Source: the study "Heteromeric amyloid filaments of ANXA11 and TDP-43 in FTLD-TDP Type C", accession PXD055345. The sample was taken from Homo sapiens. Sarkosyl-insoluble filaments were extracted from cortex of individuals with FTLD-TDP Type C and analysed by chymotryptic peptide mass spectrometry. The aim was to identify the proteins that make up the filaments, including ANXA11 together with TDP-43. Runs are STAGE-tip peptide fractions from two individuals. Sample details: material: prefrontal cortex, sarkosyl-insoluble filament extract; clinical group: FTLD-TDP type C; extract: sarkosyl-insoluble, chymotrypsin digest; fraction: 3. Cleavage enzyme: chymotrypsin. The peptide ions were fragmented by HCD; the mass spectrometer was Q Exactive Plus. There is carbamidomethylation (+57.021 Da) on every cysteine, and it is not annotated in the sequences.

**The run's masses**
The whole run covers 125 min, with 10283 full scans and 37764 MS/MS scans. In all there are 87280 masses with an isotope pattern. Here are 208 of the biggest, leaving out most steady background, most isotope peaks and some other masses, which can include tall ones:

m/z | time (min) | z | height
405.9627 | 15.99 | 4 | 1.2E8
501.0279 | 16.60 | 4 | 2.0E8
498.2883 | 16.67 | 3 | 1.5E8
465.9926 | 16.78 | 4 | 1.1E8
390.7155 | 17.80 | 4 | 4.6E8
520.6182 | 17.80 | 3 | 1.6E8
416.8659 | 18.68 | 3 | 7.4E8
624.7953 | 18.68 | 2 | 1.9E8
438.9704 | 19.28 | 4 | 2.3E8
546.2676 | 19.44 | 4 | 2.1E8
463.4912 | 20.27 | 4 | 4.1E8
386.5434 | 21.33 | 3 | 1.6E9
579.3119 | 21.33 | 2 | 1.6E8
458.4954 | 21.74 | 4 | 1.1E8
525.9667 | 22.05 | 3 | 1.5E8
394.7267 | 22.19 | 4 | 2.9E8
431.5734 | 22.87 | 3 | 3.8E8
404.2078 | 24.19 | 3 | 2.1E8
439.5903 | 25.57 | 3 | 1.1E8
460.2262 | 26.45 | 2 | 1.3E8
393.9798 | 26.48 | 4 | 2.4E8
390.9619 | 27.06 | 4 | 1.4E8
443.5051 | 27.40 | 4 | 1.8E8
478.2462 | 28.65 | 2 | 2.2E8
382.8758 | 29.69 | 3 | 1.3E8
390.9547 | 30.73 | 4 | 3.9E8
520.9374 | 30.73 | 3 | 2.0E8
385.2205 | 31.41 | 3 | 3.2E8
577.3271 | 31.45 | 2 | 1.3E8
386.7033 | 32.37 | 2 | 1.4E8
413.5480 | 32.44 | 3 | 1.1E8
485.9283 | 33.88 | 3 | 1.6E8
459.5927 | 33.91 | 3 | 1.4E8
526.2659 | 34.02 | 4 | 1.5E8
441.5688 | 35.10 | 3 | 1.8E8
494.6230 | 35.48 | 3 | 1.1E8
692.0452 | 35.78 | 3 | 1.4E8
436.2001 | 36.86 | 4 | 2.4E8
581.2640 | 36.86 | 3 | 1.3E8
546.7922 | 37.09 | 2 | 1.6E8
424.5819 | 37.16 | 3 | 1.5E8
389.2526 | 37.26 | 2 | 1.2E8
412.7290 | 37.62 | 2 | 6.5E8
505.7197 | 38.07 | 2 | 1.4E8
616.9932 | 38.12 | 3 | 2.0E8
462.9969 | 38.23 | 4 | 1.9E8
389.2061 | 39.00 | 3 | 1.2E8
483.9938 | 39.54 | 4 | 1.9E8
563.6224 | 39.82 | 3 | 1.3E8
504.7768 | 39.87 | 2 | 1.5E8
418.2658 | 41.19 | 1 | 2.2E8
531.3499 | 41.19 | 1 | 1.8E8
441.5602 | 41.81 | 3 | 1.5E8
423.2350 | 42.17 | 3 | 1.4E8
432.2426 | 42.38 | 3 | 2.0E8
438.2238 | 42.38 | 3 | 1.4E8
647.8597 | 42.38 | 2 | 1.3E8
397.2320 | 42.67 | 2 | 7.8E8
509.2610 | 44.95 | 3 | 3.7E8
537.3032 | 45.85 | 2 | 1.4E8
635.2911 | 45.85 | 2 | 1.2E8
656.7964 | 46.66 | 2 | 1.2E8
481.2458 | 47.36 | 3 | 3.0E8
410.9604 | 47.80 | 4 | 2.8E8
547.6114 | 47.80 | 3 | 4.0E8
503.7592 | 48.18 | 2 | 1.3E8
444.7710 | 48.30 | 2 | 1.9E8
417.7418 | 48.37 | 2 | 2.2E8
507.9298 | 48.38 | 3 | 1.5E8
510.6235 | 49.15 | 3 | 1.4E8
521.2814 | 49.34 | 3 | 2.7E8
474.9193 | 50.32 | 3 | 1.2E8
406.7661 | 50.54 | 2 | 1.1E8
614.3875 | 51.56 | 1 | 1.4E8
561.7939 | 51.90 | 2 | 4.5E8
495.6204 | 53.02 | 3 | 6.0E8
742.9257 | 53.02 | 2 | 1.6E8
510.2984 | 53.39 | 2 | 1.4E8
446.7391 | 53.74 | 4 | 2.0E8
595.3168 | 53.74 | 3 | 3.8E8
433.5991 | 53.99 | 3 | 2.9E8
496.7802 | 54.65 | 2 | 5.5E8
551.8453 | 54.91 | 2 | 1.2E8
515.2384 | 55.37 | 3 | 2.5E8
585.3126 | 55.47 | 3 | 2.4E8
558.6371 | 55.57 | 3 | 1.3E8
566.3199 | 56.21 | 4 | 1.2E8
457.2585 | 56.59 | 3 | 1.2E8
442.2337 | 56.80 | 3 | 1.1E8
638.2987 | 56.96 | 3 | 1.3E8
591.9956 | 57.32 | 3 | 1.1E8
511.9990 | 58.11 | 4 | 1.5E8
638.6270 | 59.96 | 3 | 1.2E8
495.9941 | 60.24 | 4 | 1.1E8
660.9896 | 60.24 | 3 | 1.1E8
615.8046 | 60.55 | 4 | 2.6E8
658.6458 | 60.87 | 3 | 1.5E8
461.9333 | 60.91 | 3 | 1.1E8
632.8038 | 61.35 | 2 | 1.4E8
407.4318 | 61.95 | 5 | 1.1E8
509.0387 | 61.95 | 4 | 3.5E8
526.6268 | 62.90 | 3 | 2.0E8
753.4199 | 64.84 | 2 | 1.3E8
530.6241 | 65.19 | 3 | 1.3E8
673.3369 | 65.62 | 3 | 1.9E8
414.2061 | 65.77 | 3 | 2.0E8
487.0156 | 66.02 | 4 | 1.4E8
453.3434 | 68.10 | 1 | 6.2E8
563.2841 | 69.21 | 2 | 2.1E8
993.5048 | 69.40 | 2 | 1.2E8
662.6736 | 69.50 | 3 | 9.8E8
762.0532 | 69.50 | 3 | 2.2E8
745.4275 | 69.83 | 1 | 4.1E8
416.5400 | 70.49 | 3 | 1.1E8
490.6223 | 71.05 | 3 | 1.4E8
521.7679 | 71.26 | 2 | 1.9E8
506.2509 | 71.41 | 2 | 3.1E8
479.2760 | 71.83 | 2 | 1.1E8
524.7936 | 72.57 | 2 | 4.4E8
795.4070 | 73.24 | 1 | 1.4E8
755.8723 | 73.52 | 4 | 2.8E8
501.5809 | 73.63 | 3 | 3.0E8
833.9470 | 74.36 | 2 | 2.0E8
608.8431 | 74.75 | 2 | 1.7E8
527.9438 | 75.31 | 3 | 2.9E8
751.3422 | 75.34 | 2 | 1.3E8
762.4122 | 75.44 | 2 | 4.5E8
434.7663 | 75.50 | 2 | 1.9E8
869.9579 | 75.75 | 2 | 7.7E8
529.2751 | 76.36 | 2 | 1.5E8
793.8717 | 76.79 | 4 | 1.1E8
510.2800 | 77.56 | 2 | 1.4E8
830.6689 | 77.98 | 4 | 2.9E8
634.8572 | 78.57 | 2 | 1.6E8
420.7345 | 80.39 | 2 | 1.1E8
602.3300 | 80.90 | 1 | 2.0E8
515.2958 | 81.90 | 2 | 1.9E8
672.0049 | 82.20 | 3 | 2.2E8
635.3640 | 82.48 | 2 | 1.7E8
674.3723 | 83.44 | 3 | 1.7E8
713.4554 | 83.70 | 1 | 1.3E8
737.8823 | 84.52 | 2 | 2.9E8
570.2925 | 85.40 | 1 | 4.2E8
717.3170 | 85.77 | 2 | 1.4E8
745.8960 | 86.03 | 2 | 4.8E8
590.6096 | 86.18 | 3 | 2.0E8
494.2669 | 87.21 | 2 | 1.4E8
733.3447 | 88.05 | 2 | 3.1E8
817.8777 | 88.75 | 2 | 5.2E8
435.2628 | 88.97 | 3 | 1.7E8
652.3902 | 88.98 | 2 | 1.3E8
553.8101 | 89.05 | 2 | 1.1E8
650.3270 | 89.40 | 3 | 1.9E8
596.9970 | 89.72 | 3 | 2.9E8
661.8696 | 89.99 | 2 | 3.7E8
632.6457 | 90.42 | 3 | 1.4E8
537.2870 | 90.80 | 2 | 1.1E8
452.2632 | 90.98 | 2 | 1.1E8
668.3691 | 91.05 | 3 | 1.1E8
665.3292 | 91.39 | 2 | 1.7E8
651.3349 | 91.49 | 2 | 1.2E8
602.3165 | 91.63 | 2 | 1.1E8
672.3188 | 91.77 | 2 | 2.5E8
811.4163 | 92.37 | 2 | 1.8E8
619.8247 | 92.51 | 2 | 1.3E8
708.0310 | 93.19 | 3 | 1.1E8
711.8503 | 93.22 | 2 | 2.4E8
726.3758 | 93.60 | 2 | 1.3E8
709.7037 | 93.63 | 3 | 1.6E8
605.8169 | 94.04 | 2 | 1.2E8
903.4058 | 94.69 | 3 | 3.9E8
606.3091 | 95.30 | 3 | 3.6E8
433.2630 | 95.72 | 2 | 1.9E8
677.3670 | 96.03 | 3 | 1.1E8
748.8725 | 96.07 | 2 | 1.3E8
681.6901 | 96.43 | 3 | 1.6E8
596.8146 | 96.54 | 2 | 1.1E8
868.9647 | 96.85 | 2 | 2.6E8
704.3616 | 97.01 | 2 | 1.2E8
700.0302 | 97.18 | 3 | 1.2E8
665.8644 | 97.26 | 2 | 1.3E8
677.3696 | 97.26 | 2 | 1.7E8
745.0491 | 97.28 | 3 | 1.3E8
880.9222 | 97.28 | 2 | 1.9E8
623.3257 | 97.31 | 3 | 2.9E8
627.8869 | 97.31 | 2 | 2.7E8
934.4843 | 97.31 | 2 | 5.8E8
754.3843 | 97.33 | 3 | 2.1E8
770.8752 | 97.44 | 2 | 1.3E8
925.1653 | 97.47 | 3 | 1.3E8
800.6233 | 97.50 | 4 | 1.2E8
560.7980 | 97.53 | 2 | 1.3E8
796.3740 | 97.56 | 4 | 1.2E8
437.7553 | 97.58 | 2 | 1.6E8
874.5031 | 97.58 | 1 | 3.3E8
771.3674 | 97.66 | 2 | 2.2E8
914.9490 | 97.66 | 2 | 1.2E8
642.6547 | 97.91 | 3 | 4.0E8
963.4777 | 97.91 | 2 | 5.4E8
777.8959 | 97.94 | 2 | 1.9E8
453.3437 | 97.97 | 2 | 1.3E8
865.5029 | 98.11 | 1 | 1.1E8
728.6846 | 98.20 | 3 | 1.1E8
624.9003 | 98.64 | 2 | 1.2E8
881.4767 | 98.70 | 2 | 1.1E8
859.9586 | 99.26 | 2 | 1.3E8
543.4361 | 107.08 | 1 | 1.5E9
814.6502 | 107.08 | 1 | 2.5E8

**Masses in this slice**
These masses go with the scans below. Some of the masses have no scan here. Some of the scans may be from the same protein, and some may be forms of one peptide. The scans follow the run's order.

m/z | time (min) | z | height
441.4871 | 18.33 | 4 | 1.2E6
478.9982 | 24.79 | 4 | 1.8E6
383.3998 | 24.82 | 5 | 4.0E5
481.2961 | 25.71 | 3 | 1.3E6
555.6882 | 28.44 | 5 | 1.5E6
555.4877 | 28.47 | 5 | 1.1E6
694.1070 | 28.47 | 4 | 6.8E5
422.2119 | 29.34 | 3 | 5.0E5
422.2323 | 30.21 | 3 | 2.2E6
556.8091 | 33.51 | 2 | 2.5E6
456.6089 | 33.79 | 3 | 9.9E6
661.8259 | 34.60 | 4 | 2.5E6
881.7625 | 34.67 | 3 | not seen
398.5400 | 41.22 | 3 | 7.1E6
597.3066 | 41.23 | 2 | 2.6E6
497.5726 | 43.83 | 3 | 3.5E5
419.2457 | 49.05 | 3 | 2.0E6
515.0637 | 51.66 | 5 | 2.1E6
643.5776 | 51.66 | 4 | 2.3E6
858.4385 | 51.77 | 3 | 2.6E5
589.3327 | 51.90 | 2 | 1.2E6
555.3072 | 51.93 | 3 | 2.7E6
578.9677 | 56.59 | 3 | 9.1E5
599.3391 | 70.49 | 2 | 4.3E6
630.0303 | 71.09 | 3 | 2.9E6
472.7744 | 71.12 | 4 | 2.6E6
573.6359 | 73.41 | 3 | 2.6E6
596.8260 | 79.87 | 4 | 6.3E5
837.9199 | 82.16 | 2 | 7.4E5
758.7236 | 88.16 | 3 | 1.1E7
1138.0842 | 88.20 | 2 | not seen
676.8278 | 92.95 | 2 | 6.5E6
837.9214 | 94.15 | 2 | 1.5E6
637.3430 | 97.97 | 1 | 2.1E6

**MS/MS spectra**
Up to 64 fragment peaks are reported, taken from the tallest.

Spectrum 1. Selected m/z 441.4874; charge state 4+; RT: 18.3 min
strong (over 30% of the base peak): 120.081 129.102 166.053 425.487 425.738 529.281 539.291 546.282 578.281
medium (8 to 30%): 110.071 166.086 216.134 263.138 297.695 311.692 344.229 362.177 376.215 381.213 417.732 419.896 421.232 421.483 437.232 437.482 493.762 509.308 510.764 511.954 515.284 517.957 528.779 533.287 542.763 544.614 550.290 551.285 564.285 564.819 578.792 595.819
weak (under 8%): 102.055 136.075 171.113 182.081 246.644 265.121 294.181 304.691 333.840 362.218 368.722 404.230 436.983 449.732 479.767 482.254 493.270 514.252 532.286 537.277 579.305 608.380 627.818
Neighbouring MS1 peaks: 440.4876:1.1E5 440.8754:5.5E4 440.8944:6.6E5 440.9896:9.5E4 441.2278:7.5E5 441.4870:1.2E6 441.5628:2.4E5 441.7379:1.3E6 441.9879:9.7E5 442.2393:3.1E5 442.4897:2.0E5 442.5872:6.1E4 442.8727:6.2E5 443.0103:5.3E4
Peak assignments:
  166.086 y1 +F
  294.181 y2 +K
  381.213 y3 +S
  509.308 y4 +K
  608.380 y5 +V
  304.691 y5^2+
  368.722 y7^2+ +GA
  311.692 b5^2+
  376.215 b6^2+ +E
  449.732 b7^2+ +M[Oxidation]
  514.252 b8^2+ +E
  542.763 b9^2+ +G
  362.177 b9^3+
  578.281 b10^2+ +A
  627.818 b11^2+ +V
  533.287 b14^3+ +KSK
  246.644 y4-NH3^2+
  425.487 precursor-CH4SO^4+
  436.983 precursor-H2O^4+
  437.232 precursor-NH3^4+
  344.229 int. KSK
  102.055 imm. E
  110.071 imm. H
  120.081 imm. F
  425.738 precursor-CH4SO^4+ 13C
  437.482 precursor-NH3^4+ 13C
Leading candidate: RSKLHEM[Oxidation]EGAVKSKF, probability 0.99
From: Myosin-11 (MYH11, P35749)

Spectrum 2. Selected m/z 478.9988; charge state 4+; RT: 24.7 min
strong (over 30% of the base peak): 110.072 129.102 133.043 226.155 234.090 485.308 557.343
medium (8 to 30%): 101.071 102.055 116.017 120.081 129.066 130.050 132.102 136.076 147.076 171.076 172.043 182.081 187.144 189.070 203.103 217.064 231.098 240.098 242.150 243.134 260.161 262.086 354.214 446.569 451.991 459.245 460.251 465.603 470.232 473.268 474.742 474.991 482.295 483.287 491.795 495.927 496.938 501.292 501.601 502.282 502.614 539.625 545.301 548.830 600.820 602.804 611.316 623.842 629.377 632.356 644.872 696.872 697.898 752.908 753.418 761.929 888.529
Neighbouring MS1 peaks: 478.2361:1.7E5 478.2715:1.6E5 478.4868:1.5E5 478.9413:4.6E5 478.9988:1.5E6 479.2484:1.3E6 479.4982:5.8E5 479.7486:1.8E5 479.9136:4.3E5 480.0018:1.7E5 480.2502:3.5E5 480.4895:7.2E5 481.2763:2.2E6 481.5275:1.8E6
Peak assignments:
  132.102 y1 +L
  260.161 y2 +Q
  485.308 y4 +PK
  888.529 y7 +FQK
  557.343 y9^2+ +PK
  697.898 y12^2+ +GSH
  465.603 y12^3+
  761.929 y13^2+ +Q
  262.086 b2 +CT
  242.150 y2-H2O
  243.134 y2-NH3
  548.830 y9-NH3^2+
  753.418 y13-NH3^2+
  133.043 a1
  234.090 a2
  474.742 precursor-NH3^4+
  354.214 int. QKP
  629.377 int. PKFQK
  101.071 imm. Q
  102.055 imm. E
  110.072 imm. H
  120.081 imm. F
  474.991 precursor-NH3^4+ 13C
Leading candidate: CTEQGSHPKFQKPKQL, probability 0.99
From: Myosin-11 (MYH11, P35749)

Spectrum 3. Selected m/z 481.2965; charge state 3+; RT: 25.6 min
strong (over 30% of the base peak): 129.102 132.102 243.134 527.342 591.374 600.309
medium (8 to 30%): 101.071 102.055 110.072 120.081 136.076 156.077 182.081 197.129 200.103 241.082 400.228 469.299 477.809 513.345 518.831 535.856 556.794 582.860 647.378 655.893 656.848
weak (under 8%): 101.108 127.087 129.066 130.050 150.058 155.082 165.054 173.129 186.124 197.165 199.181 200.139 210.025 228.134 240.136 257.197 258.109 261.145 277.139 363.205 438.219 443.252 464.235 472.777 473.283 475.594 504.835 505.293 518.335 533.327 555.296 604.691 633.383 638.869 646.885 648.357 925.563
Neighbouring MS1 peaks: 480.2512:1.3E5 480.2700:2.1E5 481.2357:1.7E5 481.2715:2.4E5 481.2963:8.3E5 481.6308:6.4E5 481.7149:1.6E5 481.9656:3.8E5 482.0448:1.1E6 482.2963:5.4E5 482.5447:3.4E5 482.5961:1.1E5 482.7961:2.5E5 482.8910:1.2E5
Peak assignments:
  132.102 y1 +L
  261.145 y2 +E
  257.197 b2 +KK
  129.102 b2^2+
  477.809 b8^2+
  527.342 b9^2+ +V
  591.374 b10^2+ +Q
  655.893 b11^2+ +E
  243.134 y2-H2O
  469.299 b8-NH3^2+
  518.335 b9-H2O^2+
  518.831 b9-NH3^2+
  582.860 b10-NH3^2+
  646.885 b11-H2O^2+
  647.378 b11-NH3^2+
  101.108 a1
  200.103 int. AQ
  200.139 int. QV-CO
  228.134 int. QV
  258.109 int. QE
  101.071 imm. Q
  102.055 imm. E
Leading candidate: KKKKLEAQVQEL, probability 0.90
From: Myosin-11 (MYH11, P35749)

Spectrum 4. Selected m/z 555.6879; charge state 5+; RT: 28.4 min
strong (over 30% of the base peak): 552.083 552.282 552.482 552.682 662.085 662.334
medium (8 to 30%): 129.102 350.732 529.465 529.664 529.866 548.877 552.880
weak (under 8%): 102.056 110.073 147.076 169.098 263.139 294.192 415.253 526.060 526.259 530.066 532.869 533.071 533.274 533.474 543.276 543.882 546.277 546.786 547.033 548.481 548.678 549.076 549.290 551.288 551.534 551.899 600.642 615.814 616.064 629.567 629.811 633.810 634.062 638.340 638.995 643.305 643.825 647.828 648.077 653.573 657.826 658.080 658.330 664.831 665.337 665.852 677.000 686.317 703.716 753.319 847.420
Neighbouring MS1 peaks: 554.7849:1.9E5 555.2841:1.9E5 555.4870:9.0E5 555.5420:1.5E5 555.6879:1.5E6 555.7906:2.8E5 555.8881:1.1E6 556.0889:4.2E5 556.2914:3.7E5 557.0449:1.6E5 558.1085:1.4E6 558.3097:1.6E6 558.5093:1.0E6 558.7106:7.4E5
Peak assignments:
  350.732 y5^2+
  415.253 y6^2+ +E
  665.337 y10^2+
  600.642 y14^3+
  638.340 y15^3+ +L
  529.866 y21^5+
  169.098 b2-NH3
  543.276 b9-NH3^2+
  552.083 precursor-NH3^5+
  102.056 imm. E
  530.066 y21^5+ 13C
  552.282 precursor-NH3^5+ 13C
  552.482 precursor-NH3^5+ 13C2
  552.682 precursor-NH3^5+ 13C3
Leading candidate: KGQFERDLQARDEQNEEKRRQL via the M+1 peak, probability 0.60; alternatively other, probability 0.40
From: Myosin-11 (MYH11, P35749), if the peptide is right

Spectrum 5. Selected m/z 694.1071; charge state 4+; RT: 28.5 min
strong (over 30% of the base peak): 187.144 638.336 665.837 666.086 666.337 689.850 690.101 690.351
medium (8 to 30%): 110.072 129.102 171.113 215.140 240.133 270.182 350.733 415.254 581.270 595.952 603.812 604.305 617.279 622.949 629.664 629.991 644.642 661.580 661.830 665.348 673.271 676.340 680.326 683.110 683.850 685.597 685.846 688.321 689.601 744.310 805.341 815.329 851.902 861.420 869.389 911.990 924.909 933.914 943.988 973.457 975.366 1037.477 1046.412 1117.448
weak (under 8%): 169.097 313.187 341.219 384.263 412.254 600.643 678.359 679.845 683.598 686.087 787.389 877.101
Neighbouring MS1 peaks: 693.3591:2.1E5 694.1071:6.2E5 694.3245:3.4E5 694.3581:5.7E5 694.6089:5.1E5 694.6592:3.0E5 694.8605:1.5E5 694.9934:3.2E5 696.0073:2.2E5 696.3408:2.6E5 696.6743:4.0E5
Peak assignments:
  350.733 y5^2+
  415.254 y6^2+ +E
  600.643 y14^3+
  638.336 y15^3+ +L
  861.420 b7
  665.348 b11^2+
  787.389 b13^2+ +DE
  1037.477 b17^2+
  169.097 b2-NH3
  689.601 precursor-H2O^4+
  689.850 precursor-NH3^4+
  313.187 int. LQA
  690.101 precursor-NH3^4+ 13C
  690.351 precursor-NH3^4+ 13C2
Leading candidate: KGQFERDLQARDEQNEEKRRQL, probability 0.90
From: Myosin-11 (MYH11, P35749)

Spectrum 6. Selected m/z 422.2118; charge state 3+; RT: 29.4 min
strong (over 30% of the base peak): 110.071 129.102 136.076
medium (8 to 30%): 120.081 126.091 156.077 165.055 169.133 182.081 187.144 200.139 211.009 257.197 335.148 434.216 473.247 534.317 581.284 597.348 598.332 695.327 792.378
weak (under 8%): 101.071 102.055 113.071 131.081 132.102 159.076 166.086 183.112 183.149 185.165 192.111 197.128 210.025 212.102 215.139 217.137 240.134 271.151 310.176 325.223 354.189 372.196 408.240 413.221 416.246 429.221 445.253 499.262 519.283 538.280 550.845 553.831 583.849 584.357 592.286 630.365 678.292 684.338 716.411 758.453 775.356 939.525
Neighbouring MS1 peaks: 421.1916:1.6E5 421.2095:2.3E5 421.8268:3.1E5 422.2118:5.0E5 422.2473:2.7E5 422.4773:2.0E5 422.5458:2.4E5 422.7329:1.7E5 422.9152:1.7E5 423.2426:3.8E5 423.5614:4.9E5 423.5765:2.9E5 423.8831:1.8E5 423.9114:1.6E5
Peak assignments:
  335.148 y2 +RC
  434.216 y3 +V
  581.284 y4 +F
  695.327 y5 +N
  792.378 y6 +P
  271.151 b2 +RN
  372.196 b3 +T
  473.247 b4 +T
  684.338 b6 +PN
  775.356 y6-NH3
  354.189 b3-H2O
  445.253 a4
  120.081 imm. F
Leading candidate: RNTTPNFVRC, probability 0.99
From: Myosin-11 (MYH11, P35749)

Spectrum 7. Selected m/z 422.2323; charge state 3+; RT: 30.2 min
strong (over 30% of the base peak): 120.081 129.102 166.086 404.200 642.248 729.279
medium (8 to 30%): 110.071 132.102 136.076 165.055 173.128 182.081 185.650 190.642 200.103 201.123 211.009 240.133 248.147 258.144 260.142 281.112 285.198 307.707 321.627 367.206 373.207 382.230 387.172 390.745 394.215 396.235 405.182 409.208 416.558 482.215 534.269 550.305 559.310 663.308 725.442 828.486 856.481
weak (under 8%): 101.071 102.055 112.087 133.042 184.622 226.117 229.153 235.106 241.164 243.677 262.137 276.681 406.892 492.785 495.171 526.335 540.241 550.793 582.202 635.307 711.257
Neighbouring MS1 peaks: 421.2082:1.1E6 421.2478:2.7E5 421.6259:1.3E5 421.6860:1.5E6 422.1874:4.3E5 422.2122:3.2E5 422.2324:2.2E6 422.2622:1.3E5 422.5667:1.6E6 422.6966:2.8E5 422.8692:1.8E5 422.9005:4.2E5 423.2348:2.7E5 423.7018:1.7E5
Peak assignments:
  166.086 y1 +F
  281.112 y2 +D
  409.208 y3 +K
  540.241 y4 +M
  285.198 b2 +RK
  725.442 b6
  856.481 b7 +M
  492.785 b8^2+ +K
  550.305 b9^2+ +D
  190.642 b3-H2O^2+
  828.486 a7
  416.558 precursor-NH3^3+
  101.071 imm. Q
  112.087 imm. R-NH3
  120.081 imm. F
Leading candidate: RKLQAQMKDF, probability 0.99
From: Myosin-11 (MYH11, P35749)

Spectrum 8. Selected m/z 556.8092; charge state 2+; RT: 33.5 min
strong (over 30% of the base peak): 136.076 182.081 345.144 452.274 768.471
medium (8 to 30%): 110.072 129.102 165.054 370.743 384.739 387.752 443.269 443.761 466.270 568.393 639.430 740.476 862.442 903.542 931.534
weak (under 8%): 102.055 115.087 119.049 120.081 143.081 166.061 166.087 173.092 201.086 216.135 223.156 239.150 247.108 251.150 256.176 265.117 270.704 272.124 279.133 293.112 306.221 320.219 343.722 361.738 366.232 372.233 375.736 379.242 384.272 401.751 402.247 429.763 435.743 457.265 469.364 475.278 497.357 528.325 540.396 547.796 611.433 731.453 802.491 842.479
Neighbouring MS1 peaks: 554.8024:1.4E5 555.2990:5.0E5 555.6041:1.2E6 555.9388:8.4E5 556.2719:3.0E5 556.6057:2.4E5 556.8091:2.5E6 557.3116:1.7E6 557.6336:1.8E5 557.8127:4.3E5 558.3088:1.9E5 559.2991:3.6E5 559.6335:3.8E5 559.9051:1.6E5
Peak assignments:
  182.081 y1 +Y
  345.144 y2 +Y
  256.176 b2 +VR
  384.272 b3 +K
  497.357 b4 +I
  568.393 b5 +A
  639.430 b6 +A
  320.219 b6^2+
  768.471 b7 +E
  384.739 b7^2+
  931.534 b8 +Y
  466.270 b8^2+
  239.150 b2-NH3
  375.736 b7-H2O^2+
  457.265 b8-H2O^2+
  469.364 a4
  540.396 a5
  611.433 a6
  740.476 a7
  903.542 a8
  115.087 int. AA-CO
  143.081 int. AA
  173.092 int. AE-CO
  201.086 int. AE
  265.117 int. EY-CO
  272.124 int. AAE
  293.112 int. EY
  102.055 imm. E
  136.076 imm. Y
Leading candidate: VRKIAAEYY, probability 0.99
From: Sphingolipid delta(4)-desaturase DES1 (DEGS1, O15121)

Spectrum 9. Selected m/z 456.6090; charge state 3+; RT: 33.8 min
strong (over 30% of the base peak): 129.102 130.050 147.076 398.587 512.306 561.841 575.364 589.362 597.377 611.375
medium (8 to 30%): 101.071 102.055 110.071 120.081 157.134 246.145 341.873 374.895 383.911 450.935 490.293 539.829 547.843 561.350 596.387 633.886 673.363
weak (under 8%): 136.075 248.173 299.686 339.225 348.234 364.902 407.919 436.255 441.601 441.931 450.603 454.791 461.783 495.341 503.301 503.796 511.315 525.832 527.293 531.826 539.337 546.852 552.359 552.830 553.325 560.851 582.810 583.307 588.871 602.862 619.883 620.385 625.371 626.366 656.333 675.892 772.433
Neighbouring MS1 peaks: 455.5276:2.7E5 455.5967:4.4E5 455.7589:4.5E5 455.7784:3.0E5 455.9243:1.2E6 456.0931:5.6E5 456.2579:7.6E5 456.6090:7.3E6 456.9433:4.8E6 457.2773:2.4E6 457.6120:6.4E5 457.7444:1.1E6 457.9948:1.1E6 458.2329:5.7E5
Peak assignments:
  147.076 y1 +Q
  246.145 y2 +V
  673.363 y6
  772.433 y7 +V
  633.886 y11^2+
  596.387 b5
  348.234 b6^2+ +V
  454.791 b8^2+ +GR
  512.306 b9^2+ +D
  561.841 b10^2+ +V
  611.375 b11^2+ +V
  130.050 y1-NH3
  656.333 y6-NH3
  625.371 y11-NH3^2+
  339.225 b6-H2O^2+
  503.301 b9-H2O^2+
  503.796 b9-NH3^2+
  552.830 b10-H2O^2+
  553.325 b10-NH3^2+
  602.862 b11-NH3^2+
  450.603 precursor-H2O^3+
  450.935 precursor-NH3^3+
  495.341 int. PRIK
  101.071 imm. Q
Leading candidate: TPRIKVGRDVVQ, probability 0.99
From: Myosin-11 (MYH11, P35749)

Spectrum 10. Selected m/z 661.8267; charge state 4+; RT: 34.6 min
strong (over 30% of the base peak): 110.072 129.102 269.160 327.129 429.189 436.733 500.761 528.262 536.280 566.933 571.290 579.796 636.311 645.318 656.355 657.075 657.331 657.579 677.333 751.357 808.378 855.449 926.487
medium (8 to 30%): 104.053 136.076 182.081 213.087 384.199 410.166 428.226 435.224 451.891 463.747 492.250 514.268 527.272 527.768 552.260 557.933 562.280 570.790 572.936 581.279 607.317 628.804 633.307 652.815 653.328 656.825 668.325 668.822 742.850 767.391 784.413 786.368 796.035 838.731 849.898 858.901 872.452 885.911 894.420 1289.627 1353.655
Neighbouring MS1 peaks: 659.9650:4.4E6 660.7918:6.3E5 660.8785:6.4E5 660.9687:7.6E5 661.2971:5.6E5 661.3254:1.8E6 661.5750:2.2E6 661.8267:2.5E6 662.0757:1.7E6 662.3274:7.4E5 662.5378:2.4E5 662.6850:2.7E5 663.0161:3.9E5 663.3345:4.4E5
Peak assignments:
  269.160 y2 +HL
  429.189 y3 +C
  528.262 y4 +V
  656.355 y5 +K
  784.413 y6 +Q
  855.449 y7 +A
  428.226 y7^2+
  926.487 y8 +A
  463.747 y8^2+
  514.268 y9^2+ +T
  571.290 y10^2+ +N
  628.804 y11^2+ +D
  1353.655 y12 +P
  677.333 y12^2+
  451.891 y12^3+
  742.850 y13^2+ +M
  786.368 y14^2+ +S
  885.911 y16^2+ +QA
  796.035 y21^3+
  838.731 y22^3+ +K
  129.102 b2^2+ +KK
  872.452 b7
  436.733 b7^2+
  500.761 b8^2+ +Q
  536.280 b9^2+ +A
  579.796 b10^2+ +S
  1289.627 b11 +M
  645.318 b11^2+
  751.357 b13^2+ +PD
  808.378 b14^2+ +N
  858.901 b15^2+ +T
  572.936 b15^3+
  894.420 b16^2+ +A
  767.391 y6-NH3
  384.199 y6-NH3^2+
  668.325 y12-H2O^2+
  668.822 y12-NH3^2+
  492.250 b8-NH3^2+
  527.272 b9-H2O^2+
  527.768 b9-NH3^2+
  570.790 b10-H2O^2+
  636.311 b11-H2O^2+
  849.898 b15-H2O^2+
  656.825 precursor-H2O^4+
  213.087 int. PD
  327.129 int. PDN
  104.053 imm. M
  110.072 imm. H
  657.075 precursor-H2O^4+ 13C
  657.331 precursor-H2O^4+ 13C2
  657.579 precursor-H2O^4+ 13C3
Leading candidate: KKERNTDQASMPDNTAAQKVCHL via the M+2 peak, probability 0.99
From: Myosin-11 (MYH11, P35749)

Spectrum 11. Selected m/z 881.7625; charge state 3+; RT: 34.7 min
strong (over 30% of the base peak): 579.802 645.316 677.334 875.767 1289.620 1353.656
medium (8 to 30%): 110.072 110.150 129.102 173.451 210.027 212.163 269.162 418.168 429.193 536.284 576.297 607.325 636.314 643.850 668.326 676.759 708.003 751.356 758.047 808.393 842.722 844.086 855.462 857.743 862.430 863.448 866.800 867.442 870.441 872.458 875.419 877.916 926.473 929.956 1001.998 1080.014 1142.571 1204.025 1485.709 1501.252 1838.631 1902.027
Peak assignments:
  269.162 y2 +HL
  429.193 y3 +C
  855.462 y7
  926.473 y8 +A
  1353.656 y12
  677.334 y12^2+
  129.102 b2^2+ +KK
  872.458 b7
  536.284 b9^2+ +QA
  579.802 b10^2+ +S
  1289.620 b11 +M
  645.316 b11^2+
  751.356 b13^2+ +PD
  808.393 b14^2+ +N
  929.956 b17^2+ +TAA
  668.326 y12-H2O^2+
  636.314 b11-H2O^2+
  875.419 precursor-H2O^3+
  875.767 precursor-NH3^3+
  110.072 imm. H
Leading candidate: KKERNTDQASMPDNTAAQKVCHL via the M+1 peak, probability 0.99
From: Myosin-11 (MYH11, P35749)

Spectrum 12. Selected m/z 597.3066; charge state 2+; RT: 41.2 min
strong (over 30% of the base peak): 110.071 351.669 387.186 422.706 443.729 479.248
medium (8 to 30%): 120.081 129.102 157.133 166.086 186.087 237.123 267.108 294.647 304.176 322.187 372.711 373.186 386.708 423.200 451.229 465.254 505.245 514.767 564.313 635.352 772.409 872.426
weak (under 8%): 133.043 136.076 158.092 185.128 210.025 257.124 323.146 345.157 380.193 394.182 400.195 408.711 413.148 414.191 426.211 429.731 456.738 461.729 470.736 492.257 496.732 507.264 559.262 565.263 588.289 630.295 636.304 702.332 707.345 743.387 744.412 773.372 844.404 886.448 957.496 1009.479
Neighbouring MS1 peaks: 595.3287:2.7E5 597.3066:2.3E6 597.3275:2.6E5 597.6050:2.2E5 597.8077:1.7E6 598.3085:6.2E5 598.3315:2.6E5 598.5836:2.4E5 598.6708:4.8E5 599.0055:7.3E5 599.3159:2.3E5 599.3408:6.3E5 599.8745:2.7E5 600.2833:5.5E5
Peak assignments:
  166.086 y1 +F
  237.123 y2 +A
  559.262 y5 +HNA
  630.295 y6 +A
  743.387 y7 +I
  872.426 y8 +E
  1009.479 y9 +H
  505.245 y9^2+
  185.128 b2 +AI
  322.187 b3 +H
  451.229 b4 +E
  564.313 b5 +I
  635.352 b6 +A
  772.409 b7 +H
  386.708 b7^2+
  886.448 b8 +N
  443.729 b8^2+
  957.496 b9 +A
  479.248 b9^2+
  514.767 b10^2+ +A
  496.732 y9-NH3^2+
  304.176 b3-H2O
  470.736 b9-NH3^2+
  157.133 a2
  744.412 a7
  158.092 int. NA-CO
  186.087 int. NA
  257.124 int. NAA
  267.108 int. HE
  323.146 int. AHN
  380.193 int. IHE
  394.182 int. AHNA
  110.071 imm. H
  120.081 imm. F
Leading candidate: AIHEIAHNAAF, probability 0.99
From: Sphingolipid delta(4)-desaturase DES1 (DEGS1, O15121)

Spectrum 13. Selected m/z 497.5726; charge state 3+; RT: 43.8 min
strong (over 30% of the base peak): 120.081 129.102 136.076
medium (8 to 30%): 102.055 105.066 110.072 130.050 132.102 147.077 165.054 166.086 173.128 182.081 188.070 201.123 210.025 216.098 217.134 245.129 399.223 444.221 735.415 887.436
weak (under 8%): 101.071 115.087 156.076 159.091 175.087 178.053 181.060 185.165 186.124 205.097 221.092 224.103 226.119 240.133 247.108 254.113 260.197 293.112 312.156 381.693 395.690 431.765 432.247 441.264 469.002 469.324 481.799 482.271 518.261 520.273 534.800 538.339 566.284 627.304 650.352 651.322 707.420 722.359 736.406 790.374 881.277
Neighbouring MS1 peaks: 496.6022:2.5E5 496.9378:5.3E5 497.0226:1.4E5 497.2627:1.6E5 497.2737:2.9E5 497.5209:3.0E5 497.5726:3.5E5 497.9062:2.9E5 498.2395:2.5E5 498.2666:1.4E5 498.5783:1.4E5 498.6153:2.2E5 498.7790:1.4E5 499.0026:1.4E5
Peak assignments:
  166.086 y1 +F
  887.436 y9
  444.221 y9^2+
  566.284 y11^2+ +PF
  216.098 b2 +SQ
  101.071 imm. Q
  110.072 imm. H
  120.081 imm. F
Leading candidate: SQGSPFPSGHSGKAF, probability 0.90
From: Aryl hydrocarbon receptor nuclear translocator 2 (ARNT2, Q9HBZ2)

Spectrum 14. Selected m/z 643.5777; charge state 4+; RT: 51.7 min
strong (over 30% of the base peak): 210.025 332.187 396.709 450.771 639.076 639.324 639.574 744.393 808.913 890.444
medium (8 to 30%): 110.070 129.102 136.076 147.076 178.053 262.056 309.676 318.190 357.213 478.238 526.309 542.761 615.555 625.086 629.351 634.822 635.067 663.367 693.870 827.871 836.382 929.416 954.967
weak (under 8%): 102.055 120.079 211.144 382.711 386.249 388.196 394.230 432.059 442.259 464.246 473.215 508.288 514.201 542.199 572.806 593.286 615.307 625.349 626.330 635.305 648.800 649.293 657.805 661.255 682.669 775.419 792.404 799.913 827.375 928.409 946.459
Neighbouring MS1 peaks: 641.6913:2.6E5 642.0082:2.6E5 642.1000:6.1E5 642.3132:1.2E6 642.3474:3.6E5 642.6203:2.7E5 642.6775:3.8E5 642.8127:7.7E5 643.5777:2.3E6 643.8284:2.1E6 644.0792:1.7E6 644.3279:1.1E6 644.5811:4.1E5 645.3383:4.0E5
Peak assignments:
  386.249 y6^2+
  450.771 y7^2+ +E
  508.288 y8^2+ +D
  572.806 y9^2+ +E
  629.351 y10^2+ +L
  693.870 y11^2+ +E
  744.393 y12^2+ +T
  808.913 y13^2+ +E
  890.444 y14^2+ +Y
  954.967 y15^2+ +E
  682.669 y16^3+ +H
  526.309 b4
  663.367 b5 +H
  332.187 b5^2+
  792.404 b6 +E
  396.709 b6^2+
  478.238 b7^2+ +Y
  542.761 b8^2+ +E
  593.286 b9^2+ +T
  657.805 b10^2+ +E
  836.382 b13^2+ +LED
  442.259 y7-NH3^2+
  799.913 y13-H2O^2+
  946.459 y15-NH3^2+
  388.196 b6-NH3^2+
  648.800 b10-H2O^2+
  649.293 b10-NH3^2+
  827.375 b13-H2O^2+
  827.871 b13-NH3^2+
  639.076 precursor-H2O^4+
  639.324 precursor-NH3^4+
  102.055 imm. E
  110.070 imm. H
  136.076 imm. Y
  639.574 precursor-NH3^4+ 13C
Leading candidate: QRQLHEYETELEDERKQRAL, probability 0.99
From: Myosin-11 (MYH11, P35749)

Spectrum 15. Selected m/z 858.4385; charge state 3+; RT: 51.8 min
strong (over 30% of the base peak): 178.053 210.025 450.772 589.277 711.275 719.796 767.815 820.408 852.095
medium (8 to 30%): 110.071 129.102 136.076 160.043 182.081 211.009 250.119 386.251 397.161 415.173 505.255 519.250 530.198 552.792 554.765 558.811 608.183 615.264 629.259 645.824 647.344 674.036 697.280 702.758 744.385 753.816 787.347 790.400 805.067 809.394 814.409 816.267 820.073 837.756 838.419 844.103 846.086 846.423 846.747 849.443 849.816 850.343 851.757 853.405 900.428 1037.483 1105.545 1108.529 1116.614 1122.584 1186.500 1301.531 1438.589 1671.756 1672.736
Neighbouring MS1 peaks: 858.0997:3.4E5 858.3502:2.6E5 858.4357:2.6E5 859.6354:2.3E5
Peak assignments:
  386.251 y6^2+
  450.772 y7^2+ +E
  744.385 y12^2+
  1671.756 b13
  851.757 precursor-H2O^3+
  852.095 precursor-NH3^3+
  110.071 imm. H
  136.076 imm. Y
Leading candidate: QRQLHEYETELEDERKQRAL via the M+2 peak, probability 0.60; alternatively other, probability 0.40
From: Myosin-11 (MYH11, P35749), if the peptide is right

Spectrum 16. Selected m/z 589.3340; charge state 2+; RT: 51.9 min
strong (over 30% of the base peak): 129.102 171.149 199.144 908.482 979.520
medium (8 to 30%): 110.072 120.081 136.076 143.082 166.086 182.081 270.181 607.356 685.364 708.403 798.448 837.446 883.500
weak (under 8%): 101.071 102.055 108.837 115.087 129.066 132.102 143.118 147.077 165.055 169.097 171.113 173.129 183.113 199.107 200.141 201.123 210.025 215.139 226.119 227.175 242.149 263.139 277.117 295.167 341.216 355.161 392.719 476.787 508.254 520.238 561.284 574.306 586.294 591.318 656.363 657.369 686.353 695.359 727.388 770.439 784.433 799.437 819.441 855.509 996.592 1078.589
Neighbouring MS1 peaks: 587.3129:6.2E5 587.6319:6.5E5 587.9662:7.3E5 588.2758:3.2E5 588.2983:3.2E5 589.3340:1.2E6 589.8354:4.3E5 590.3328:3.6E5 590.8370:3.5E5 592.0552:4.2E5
Peak assignments:
  182.081 y1 +Y
  295.167 y2 +I
  607.356 y5 +GRV
  708.403 y6 +T
  837.446 y7 +E
  908.482 y8 +A
  979.520 y9 +A
  1078.589 y10 +V
  199.144 b2 +VV
  270.181 b3 +A
  341.216 b4 +A
  784.433 b8
  392.719 b8^2+
  883.500 b9 +V
  996.592 b10 +I
  819.441 y7-H2O
  171.149 a2
  855.509 a9
  115.087 int. AA-CO
  143.082 int. AA
  143.118 int. VA-CO
  171.113 int. VA
  242.149 int. VAA
  102.055 imm. E
  136.076 imm. Y
Leading candidate: VVAAETGRVIY, probability 0.99
From: Aryl hydrocarbon receptor nuclear translocator 2 (ARNT2, Q9HBZ2)

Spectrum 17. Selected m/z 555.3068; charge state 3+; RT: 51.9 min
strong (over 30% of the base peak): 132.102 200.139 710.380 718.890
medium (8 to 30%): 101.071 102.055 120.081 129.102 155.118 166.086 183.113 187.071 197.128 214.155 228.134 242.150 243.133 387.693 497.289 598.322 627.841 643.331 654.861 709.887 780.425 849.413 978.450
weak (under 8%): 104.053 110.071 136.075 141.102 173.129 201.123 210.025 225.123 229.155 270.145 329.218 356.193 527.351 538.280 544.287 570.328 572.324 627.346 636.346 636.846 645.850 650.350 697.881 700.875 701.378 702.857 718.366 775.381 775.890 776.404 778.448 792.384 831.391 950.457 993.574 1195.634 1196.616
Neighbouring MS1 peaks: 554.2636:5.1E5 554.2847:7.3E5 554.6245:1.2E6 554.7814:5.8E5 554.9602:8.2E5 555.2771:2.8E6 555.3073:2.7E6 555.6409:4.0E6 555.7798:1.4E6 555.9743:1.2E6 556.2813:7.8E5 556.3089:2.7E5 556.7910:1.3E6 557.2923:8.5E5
Peak assignments:
  166.086 y1 +F
  650.350 y5
  778.448 y6 +K
  993.574 y8 +SK
  497.289 y8^2+
  1195.634 y10 +SD
  598.322 y10^2+
  654.861 y11^2+ +L
  718.890 y12^2+ +Q
  228.134 b2 +NI
  356.193 b3 +Q
  645.850 y11-H2O^2+
  709.887 y12-H2O^2+
  710.380 y12-NH3^2+
  200.139 a2
  173.129 int. LS-CO
  183.113 int. LS-H2O
  201.123 int. LS
  214.155 int. IQ-CO
  242.150 int. IQ
  101.071 imm. Q
  120.081 imm. F
Leading candidate: NIQLSDSKKKLQDF, probability 0.99
From: Myosin-11 (MYH11, P35749)

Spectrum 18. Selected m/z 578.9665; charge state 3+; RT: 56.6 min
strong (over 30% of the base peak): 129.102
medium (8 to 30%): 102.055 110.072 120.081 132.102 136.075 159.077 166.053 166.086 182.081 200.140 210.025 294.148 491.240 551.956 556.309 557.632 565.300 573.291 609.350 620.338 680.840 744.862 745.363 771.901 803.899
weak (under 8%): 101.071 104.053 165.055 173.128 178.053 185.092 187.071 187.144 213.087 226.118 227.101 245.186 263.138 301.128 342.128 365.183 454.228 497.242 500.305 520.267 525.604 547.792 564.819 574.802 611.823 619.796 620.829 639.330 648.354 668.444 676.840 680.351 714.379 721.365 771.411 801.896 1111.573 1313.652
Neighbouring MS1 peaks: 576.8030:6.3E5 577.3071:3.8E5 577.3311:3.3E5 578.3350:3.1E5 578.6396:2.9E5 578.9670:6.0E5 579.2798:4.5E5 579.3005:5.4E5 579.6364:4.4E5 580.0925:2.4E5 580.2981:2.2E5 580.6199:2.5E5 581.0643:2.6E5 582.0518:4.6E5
Peak assignments:
  166.053 y1 +M[Oxidation]
  294.148 y2 +K
  365.183 y3 +A
  639.330 y11^2+
  803.899 y14^2+ +DVD
  556.309 b10^2+
  620.338 b11^2+ +Q
  721.365 b13^2+ +MA
  102.055 y1-CH4SO
  771.901 y14-CH4SO^2+
  226.118 b2-H2O
  227.101 b2-NH3
  547.792 b10-NH3^2+
  611.823 b11-NH3^2+
  557.632 precursor-CH4SO^3+
  573.291 precursor-NH3^3+
  101.071 imm. Q
  104.053 imm. M
Leading candidate: KDVDRIVGLDQMAKM[Oxidation], probability 0.99
From: Myosin-11 (MYH11, P35749)

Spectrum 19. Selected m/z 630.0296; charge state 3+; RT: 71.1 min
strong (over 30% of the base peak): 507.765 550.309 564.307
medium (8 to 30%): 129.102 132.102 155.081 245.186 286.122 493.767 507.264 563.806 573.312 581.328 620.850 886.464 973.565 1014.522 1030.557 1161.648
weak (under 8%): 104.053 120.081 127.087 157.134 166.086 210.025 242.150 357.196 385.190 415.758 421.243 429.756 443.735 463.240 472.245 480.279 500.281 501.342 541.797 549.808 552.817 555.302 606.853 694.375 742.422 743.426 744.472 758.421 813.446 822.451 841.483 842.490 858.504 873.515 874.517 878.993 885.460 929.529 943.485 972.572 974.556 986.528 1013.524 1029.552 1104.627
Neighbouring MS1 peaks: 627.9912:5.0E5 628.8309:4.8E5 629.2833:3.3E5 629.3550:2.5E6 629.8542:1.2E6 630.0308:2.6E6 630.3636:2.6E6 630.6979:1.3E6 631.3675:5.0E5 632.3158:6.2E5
Peak assignments:
  132.102 y1 +L
  245.186 y2 +L
  501.342 y4 +KQ
  929.529 y8
  858.504 b8
  429.756 b8^2+
  480.279 b9^2+ +T
  573.312 b11^2+ +GE
  694.375 b13^2+ +LE
  758.421 b14^2+ +K
  822.451 b15^2+ +Q
  878.993 b16^2+ +L
  841.483 b8-NH3
  421.243 b8-NH3^2+
  500.281 b10-NH3^2+
  564.307 b11-H2O^2+
  620.850 b12-H2O^2+
  813.446 b15-H2O^2+
Leading candidate: KGKKDTSITGELEKQLL, probability 0.90
From: Myosin-11 (MYH11, P35749)

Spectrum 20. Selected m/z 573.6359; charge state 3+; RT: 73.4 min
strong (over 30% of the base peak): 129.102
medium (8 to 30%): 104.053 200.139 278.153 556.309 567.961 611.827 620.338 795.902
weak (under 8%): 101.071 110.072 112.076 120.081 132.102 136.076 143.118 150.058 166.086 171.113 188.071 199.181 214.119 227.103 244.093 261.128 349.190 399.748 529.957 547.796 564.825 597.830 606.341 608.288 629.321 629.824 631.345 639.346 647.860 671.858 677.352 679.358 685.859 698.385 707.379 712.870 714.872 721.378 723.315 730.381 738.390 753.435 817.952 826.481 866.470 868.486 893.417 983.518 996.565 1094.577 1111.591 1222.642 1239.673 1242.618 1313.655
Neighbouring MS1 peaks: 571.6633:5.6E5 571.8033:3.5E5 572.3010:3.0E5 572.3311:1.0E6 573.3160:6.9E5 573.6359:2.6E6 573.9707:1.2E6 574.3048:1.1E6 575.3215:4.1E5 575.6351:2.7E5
Against scan 18, the neutral mass is about 15.99 Da lighter. The peaks in common include scan 18's b10^2+, b11^2+ and b13^2+. Shifted by that mass, divided by the ion's charge: scan 18's y1 to 150.058, y2 to 278.153, y3 to 349.190, y11^2+ to 631.345, y14^2+ to 795.902.
Peak assignments:
  150.058 y1 +M
  278.153 y2 +K
  349.190 y3 +A
  608.288 y5 +QM
  723.315 y6 +D
  893.417 y8 +GL
  631.345 y11^2+ +RIV
  738.390 y13^2+ +VD
  795.902 y14^2+ +D
  826.481 b7
  556.309 b10^2+ +GLD
  1239.673 b11 +Q
  620.338 b11^2+
  685.859 b12^2+ +M
  721.378 b13^2+ +A
  261.128 y2-NH3
  227.103 b2-NH3
  866.470 b8-NH3
  1094.577 b10-NH3
  547.796 b10-NH3^2+
  1222.642 b11-NH3
  611.827 b11-NH3^2+
  712.870 b13-NH3^2+
  567.961 precursor-NH3^3+
  143.118 int. GL-CO
  171.113 int. GL
  200.139 int. AK
  244.093 int. DQ
  101.071 imm. Q
  104.053 imm. M
Leading candidate: KDVDRIVGLDQMAKM, probability 0.99
From: Myosin-11 (MYH11, P35749)

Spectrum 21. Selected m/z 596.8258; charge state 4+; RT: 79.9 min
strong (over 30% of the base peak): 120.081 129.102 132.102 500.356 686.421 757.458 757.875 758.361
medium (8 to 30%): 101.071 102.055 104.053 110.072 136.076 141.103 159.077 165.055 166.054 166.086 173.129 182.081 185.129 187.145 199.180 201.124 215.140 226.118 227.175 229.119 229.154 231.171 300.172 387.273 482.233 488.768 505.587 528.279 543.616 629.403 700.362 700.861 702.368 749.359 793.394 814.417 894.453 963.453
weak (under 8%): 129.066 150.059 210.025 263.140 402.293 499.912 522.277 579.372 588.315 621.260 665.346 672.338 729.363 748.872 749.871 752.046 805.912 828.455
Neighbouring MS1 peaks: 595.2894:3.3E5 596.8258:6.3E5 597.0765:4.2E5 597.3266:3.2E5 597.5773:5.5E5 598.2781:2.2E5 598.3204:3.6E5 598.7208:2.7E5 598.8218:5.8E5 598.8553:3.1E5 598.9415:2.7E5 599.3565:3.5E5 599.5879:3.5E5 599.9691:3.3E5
Peak assignments:
  132.102 y1 +L
  231.171 y2 +V
  387.273 y3 +R
  500.356 y4 +L
  629.403 y5 +E
  686.421 y6 +G
  757.458 y7 +A
  828.455 b7
  700.362 b12^2+
  757.875 b13^2+ +D
  505.587 b13^3+
  814.417 b14^2+ +L
  226.118 b2-H2O
  748.872 b13-H2O^2+
  749.359 b13-NH3^2+
  805.912 b14-NH3^2+
  129.066 int. AG
  185.129 int. LA
  187.145 int. TL-CO
  201.124 int. DL-CO
  215.140 int. TL
  229.119 int. DL
  101.071 imm. Q
  102.055 imm. E
  700.861 b12^2+ 13C
Leading candidate: DKNKQTLEKENADLAGELRVL, probability 0.98
From: Myosin-11 (MYH11, P35749)

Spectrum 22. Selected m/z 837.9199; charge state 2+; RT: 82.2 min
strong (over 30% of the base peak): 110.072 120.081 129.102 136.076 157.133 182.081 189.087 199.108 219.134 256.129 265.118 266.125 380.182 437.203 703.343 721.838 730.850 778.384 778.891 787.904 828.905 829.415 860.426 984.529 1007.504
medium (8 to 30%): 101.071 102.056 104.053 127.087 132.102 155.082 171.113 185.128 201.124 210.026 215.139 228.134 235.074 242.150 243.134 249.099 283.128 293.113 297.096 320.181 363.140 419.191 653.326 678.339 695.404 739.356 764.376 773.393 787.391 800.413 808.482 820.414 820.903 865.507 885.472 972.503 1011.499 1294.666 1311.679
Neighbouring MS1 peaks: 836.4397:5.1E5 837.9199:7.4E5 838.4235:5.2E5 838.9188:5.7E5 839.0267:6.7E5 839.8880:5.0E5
Peak assignments:
  132.102 y1 +L
  219.134 y2 +S
  320.181 y3 +T
  972.503 y9
  730.850 y13^2+
  215.139 b2 +LT
  703.343 b6
  678.339 b12^2+
  201.124 y2-H2O
  721.838 y13-H2O^2+
  828.905 precursor-H2O^2+
  829.415 precursor-NH3^2+
  653.326 int. PLNDNV
  104.053 imm. M
Leading candidate: LTKNMDPLNDNVTSL, probability 0.90
From: Myosin-11 (MYH11, P35749)

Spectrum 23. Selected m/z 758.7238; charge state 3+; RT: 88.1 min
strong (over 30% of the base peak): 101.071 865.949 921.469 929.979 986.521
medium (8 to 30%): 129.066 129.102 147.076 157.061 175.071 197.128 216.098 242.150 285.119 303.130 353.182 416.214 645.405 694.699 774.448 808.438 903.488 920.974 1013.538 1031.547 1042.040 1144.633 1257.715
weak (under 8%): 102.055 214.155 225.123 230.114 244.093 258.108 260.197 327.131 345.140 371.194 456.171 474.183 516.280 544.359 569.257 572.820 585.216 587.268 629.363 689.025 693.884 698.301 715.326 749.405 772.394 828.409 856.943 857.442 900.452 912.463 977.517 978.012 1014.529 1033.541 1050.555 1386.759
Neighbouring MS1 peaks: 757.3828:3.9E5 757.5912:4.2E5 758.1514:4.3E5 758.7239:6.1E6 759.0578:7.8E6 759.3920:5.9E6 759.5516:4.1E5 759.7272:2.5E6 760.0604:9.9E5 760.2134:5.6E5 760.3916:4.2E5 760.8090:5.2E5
Peak assignments:
  260.197 y2 +KL
  544.359 y4 +RQ
  645.405 y5 +T
  774.448 y6 +E
  903.488 y7 +E
  1031.547 y8 +Q
  516.280 y8^2+
  1144.633 y9 +L
  572.820 y9^2+
  1257.715 y10 +L
  629.363 y10^2+
  1386.759 y11 +E
  693.884 y11^2+
  808.438 y13^2+ +TQ
  865.949 y14^2+ +D
  929.979 y15^2+ +Q
  986.521 y16^2+ +L
  1050.555 y17^2+ +Q
  175.071 b2 +SS
  303.130 b3 +Q
  416.214 b4 +L
  1013.538 y8-H2O
  1014.529 y8-NH3
  749.405 y12-NH3^2+
  856.943 y14-H2O^2+
  857.442 y14-NH3^2+
  920.974 y15-H2O^2+
  921.469 y15-NH3^2+
  977.517 y16-H2O^2+
  978.012 y16-NH3^2+
  1042.040 y17-NH3^2+
  157.061 b2-H2O
  285.119 b3-H2O
  147.076 a2
  214.155 int. QL-CO
  216.098 int. SQ
  230.114 int. TQ
  242.150 int. QL
  244.093 int. QD
  258.108 int. QE
  327.131 int. QDT-H2O
  345.140 int. QDT
  353.182 int. QEL-H2O
  371.194 int. QEL
  474.183 int. DTQE
  101.071 imm. Q
  102.055 imm. E
Leading candidate: SSQLQDTQELLQEETRQKL, probability 0.99
From: Myosin-11 (MYH11, P35749)

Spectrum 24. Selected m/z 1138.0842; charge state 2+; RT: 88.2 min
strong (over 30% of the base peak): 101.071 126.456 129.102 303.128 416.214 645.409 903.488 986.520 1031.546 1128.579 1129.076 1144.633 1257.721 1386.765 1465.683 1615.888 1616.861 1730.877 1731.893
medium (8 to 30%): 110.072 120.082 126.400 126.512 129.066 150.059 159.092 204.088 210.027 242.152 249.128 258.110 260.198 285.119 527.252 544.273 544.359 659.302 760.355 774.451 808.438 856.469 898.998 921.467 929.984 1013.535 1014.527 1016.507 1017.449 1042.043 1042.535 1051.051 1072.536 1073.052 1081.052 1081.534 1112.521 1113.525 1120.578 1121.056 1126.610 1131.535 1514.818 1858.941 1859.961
Peak assignments:
  260.198 y2 +KL
  544.359 y4 +RQ
  645.409 y5 +T
  774.451 y6 +E
  903.488 y7 +E
  1031.546 y8 +Q
  1144.633 y9 +L
  1257.721 y10 +L
  1386.765 y11 +E
  1514.818 y12 +Q
  1615.888 y13 +T
  808.438 y13^2+
  1730.877 y14 +D
  1858.941 y15 +Q
  929.984 y15^2+
  986.520 y16^2+ +L
  303.128 b3 +SSQ
  416.214 b4 +L
  544.273 b5 +Q
  659.302 b6 +D
  760.355 b7 +T
  1017.449 b9 +QE
  1013.535 y8-H2O
  1014.527 y8-NH3
  1126.610 y9-H2O
  921.467 y15-NH3^2+
  1042.043 y17-NH3^2+
  285.119 b3-H2O
  527.252 b5-NH3
  1112.521 b10-H2O
  1113.525 b10-NH3
  1128.579 precursor-H2O^2+
  1129.076 precursor-NH3^2+
  242.152 int. QL
  258.110 int. QE
  101.071 imm. Q
  1731.893 y14 13C
Leading candidate: SSQLQDTQELLQEETRQKL via the M+1 peak, probability 0.99
From: Myosin-11 (MYH11, P35749)

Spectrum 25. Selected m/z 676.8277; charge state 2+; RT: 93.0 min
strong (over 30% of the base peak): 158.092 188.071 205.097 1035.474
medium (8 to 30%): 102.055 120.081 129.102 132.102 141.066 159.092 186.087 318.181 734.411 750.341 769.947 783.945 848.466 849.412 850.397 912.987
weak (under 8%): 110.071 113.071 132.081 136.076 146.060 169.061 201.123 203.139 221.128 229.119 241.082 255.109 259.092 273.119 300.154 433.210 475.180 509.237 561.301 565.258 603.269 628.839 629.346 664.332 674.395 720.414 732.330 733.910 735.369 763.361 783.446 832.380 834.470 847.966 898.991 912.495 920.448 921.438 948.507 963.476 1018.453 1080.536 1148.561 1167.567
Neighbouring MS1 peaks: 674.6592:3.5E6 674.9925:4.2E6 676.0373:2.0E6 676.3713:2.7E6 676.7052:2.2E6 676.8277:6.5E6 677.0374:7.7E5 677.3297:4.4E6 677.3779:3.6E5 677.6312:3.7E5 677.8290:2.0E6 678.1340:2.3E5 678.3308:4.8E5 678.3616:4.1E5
Peak assignments:
  205.097 y1 +W
  318.181 y2 +L
  433.210 y3 +D
  1080.536 y9
  1167.567 y10 +S
  186.087 b2 +NA
  273.119 b3 +S
  475.180 b5 +SD
  603.269 b6 +K
  750.341 b7 +F
  849.412 b8 +V
  920.448 b9 +A
  1035.474 b10 +D
  1148.561 b11 +L
  169.061 b2-NH3
  255.109 b3-H2O
  732.330 b7-H2O
  832.380 b8-NH3
  1018.453 b10-NH3
  509.237 b10-H2O^2+
  158.092 a2
  201.123 int. DL-CO
  229.119 int. DL
  300.154 int. ADL
  120.081 imm. F
  159.092 imm. W
Leading candidate: NASSDKFVADLW, probability 0.99
From: Myosin-11 (MYH11, P35749)

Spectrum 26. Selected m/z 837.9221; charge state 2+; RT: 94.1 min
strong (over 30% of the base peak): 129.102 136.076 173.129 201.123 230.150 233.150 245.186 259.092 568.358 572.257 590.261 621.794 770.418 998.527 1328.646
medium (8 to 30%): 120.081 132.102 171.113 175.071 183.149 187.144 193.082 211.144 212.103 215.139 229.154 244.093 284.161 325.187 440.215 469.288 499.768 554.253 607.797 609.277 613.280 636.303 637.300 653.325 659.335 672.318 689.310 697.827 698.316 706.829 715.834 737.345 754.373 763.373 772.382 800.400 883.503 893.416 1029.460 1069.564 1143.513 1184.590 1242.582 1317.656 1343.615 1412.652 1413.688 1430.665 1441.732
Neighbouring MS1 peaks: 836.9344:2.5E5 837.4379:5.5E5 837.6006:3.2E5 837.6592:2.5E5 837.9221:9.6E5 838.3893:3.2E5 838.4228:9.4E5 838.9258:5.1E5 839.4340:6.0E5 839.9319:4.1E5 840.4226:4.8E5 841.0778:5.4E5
Peak assignments:
  132.102 y1 +L
  245.186 y2 +L
  230.150 b2 +TK
  590.261 b5 +NMD
  800.400 b7 +PL
  1029.460 b9 +ND
  1143.513 b10 +N
  572.257 b10^2+
  1242.582 b11 +V
  621.794 b11^2+
  1343.615 b12 +T
  672.318 b12^2+
  1430.665 b13 +S
  715.834 b13^2+
  772.382 b14^2+ +L
  613.280 b11-NH3^2+
  1412.652 b13-H2O
  706.829 b13-H2O^2+
  763.373 b14-H2O^2+
  325.187 int. PLN
  440.215 int. DPLN
  653.325 int. PLNDNV
Leading candidate: TKNMDPLNDNVTSLL, probability 0.99
From: Myosin-11 (MYH11, P35749)

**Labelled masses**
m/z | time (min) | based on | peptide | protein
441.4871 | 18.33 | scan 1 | RSKLHEM[Oxidation]EGAVKSKF | MYH11
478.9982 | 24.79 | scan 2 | CTEQGSHPKFQKPKQL | MYH11
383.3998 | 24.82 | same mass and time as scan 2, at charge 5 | CTEQGSHPKFQKPKQL | MYH11
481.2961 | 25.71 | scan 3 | KKKKLEAQVQEL | MYH11
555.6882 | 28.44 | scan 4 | KGQFERDLQARDEQNEEKRRQL via the M+1 peak (uncertain) | MYH11, if the peptide is right
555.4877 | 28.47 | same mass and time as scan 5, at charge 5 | KGQFERDLQARDEQNEEKRRQL | MYH11
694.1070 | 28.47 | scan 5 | KGQFERDLQARDEQNEEKRRQL | MYH11
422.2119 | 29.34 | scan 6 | RNTTPNFVRC | MYH11
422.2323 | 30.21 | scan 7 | RKLQAQMKDF | MYH11
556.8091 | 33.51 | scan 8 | VRKIAAEYY | DEGS1
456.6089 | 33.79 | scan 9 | TPRIKVGRDVVQ | MYH11
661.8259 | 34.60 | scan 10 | KKERNTDQASMPDNTAAQKVCHL via the M+2 peak | MYH11
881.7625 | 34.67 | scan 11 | KKERNTDQASMPDNTAAQKVCHL via the M+1 peak | MYH11
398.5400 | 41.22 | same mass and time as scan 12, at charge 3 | AIHEIAHNAAF | DEGS1
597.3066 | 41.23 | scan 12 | AIHEIAHNAAF | DEGS1
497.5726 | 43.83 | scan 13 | SQGSPFPSGHSGKAF | ARNT2
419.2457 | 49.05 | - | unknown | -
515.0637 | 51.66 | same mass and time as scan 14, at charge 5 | QRQLHEYETELEDERKQRAL | MYH11
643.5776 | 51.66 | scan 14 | QRQLHEYETELEDERKQRAL | MYH11
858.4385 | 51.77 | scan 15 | QRQLHEYETELEDERKQRAL via the M+2 peak (uncertain) | MYH11, if the peptide is right
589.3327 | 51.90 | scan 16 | VVAAETGRVIY | ARNT2
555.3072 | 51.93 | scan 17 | NIQLSDSKKKLQDF | MYH11
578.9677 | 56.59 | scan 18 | KDVDRIVGLDQMAKM[Oxidation] | MYH11
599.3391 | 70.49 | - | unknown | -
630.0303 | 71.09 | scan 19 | KGKKDTSITGELEKQLL | MYH11
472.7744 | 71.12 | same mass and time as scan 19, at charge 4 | KGKKDTSITGELEKQLL | MYH11
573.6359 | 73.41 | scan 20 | KDVDRIVGLDQMAKM | MYH11
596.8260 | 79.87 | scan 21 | DKNKQTLEKENADLAGELRVL | MYH11
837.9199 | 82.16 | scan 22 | LTKNMDPLNDNVTSL | MYH11
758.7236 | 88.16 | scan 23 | SSQLQDTQELLQEETRQKL | MYH11
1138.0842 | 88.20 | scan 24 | SSQLQDTQELLQEETRQKL via the M+1 peak | MYH11
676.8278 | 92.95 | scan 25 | NASSDKFVADLW | MYH11
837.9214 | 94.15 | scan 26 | TKNMDPLNDNVTSLL | MYH11
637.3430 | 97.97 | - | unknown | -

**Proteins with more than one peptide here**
- Scans 1, 2, 3, 5, 6, 7, 9, 10, 11, 14, 17, 18, 19, 20, 21, 22, 23, 24, 25 and 26: 17 peptides of Myosin-11 (MYH11, P35749). These scans cover residues 203-219, 362-384, 398-409, 554-569, 592-634, 669-678, 1223-1243, 1253-1264, 1314-1332, 1370-1383, 1573-1614, 1648-1657 and 1798-1812 of its 1972 residues. Scans 4 and 15 may belong here too.
- Scans 8 and 12: 2 peptides of Sphingolipid delta(4)-desaturase DES1 (DEGS1, O15121). These scans cover residues 87-97 and 276-284 of its 323 residues.
- Scans 13 and 16: 2 peptides of Aryl hydrocarbon receptor nuclear translocator 2 (ARNT2, Q9HBZ2). These scans cover residues 152-162 and 523-537 of its 717 residues.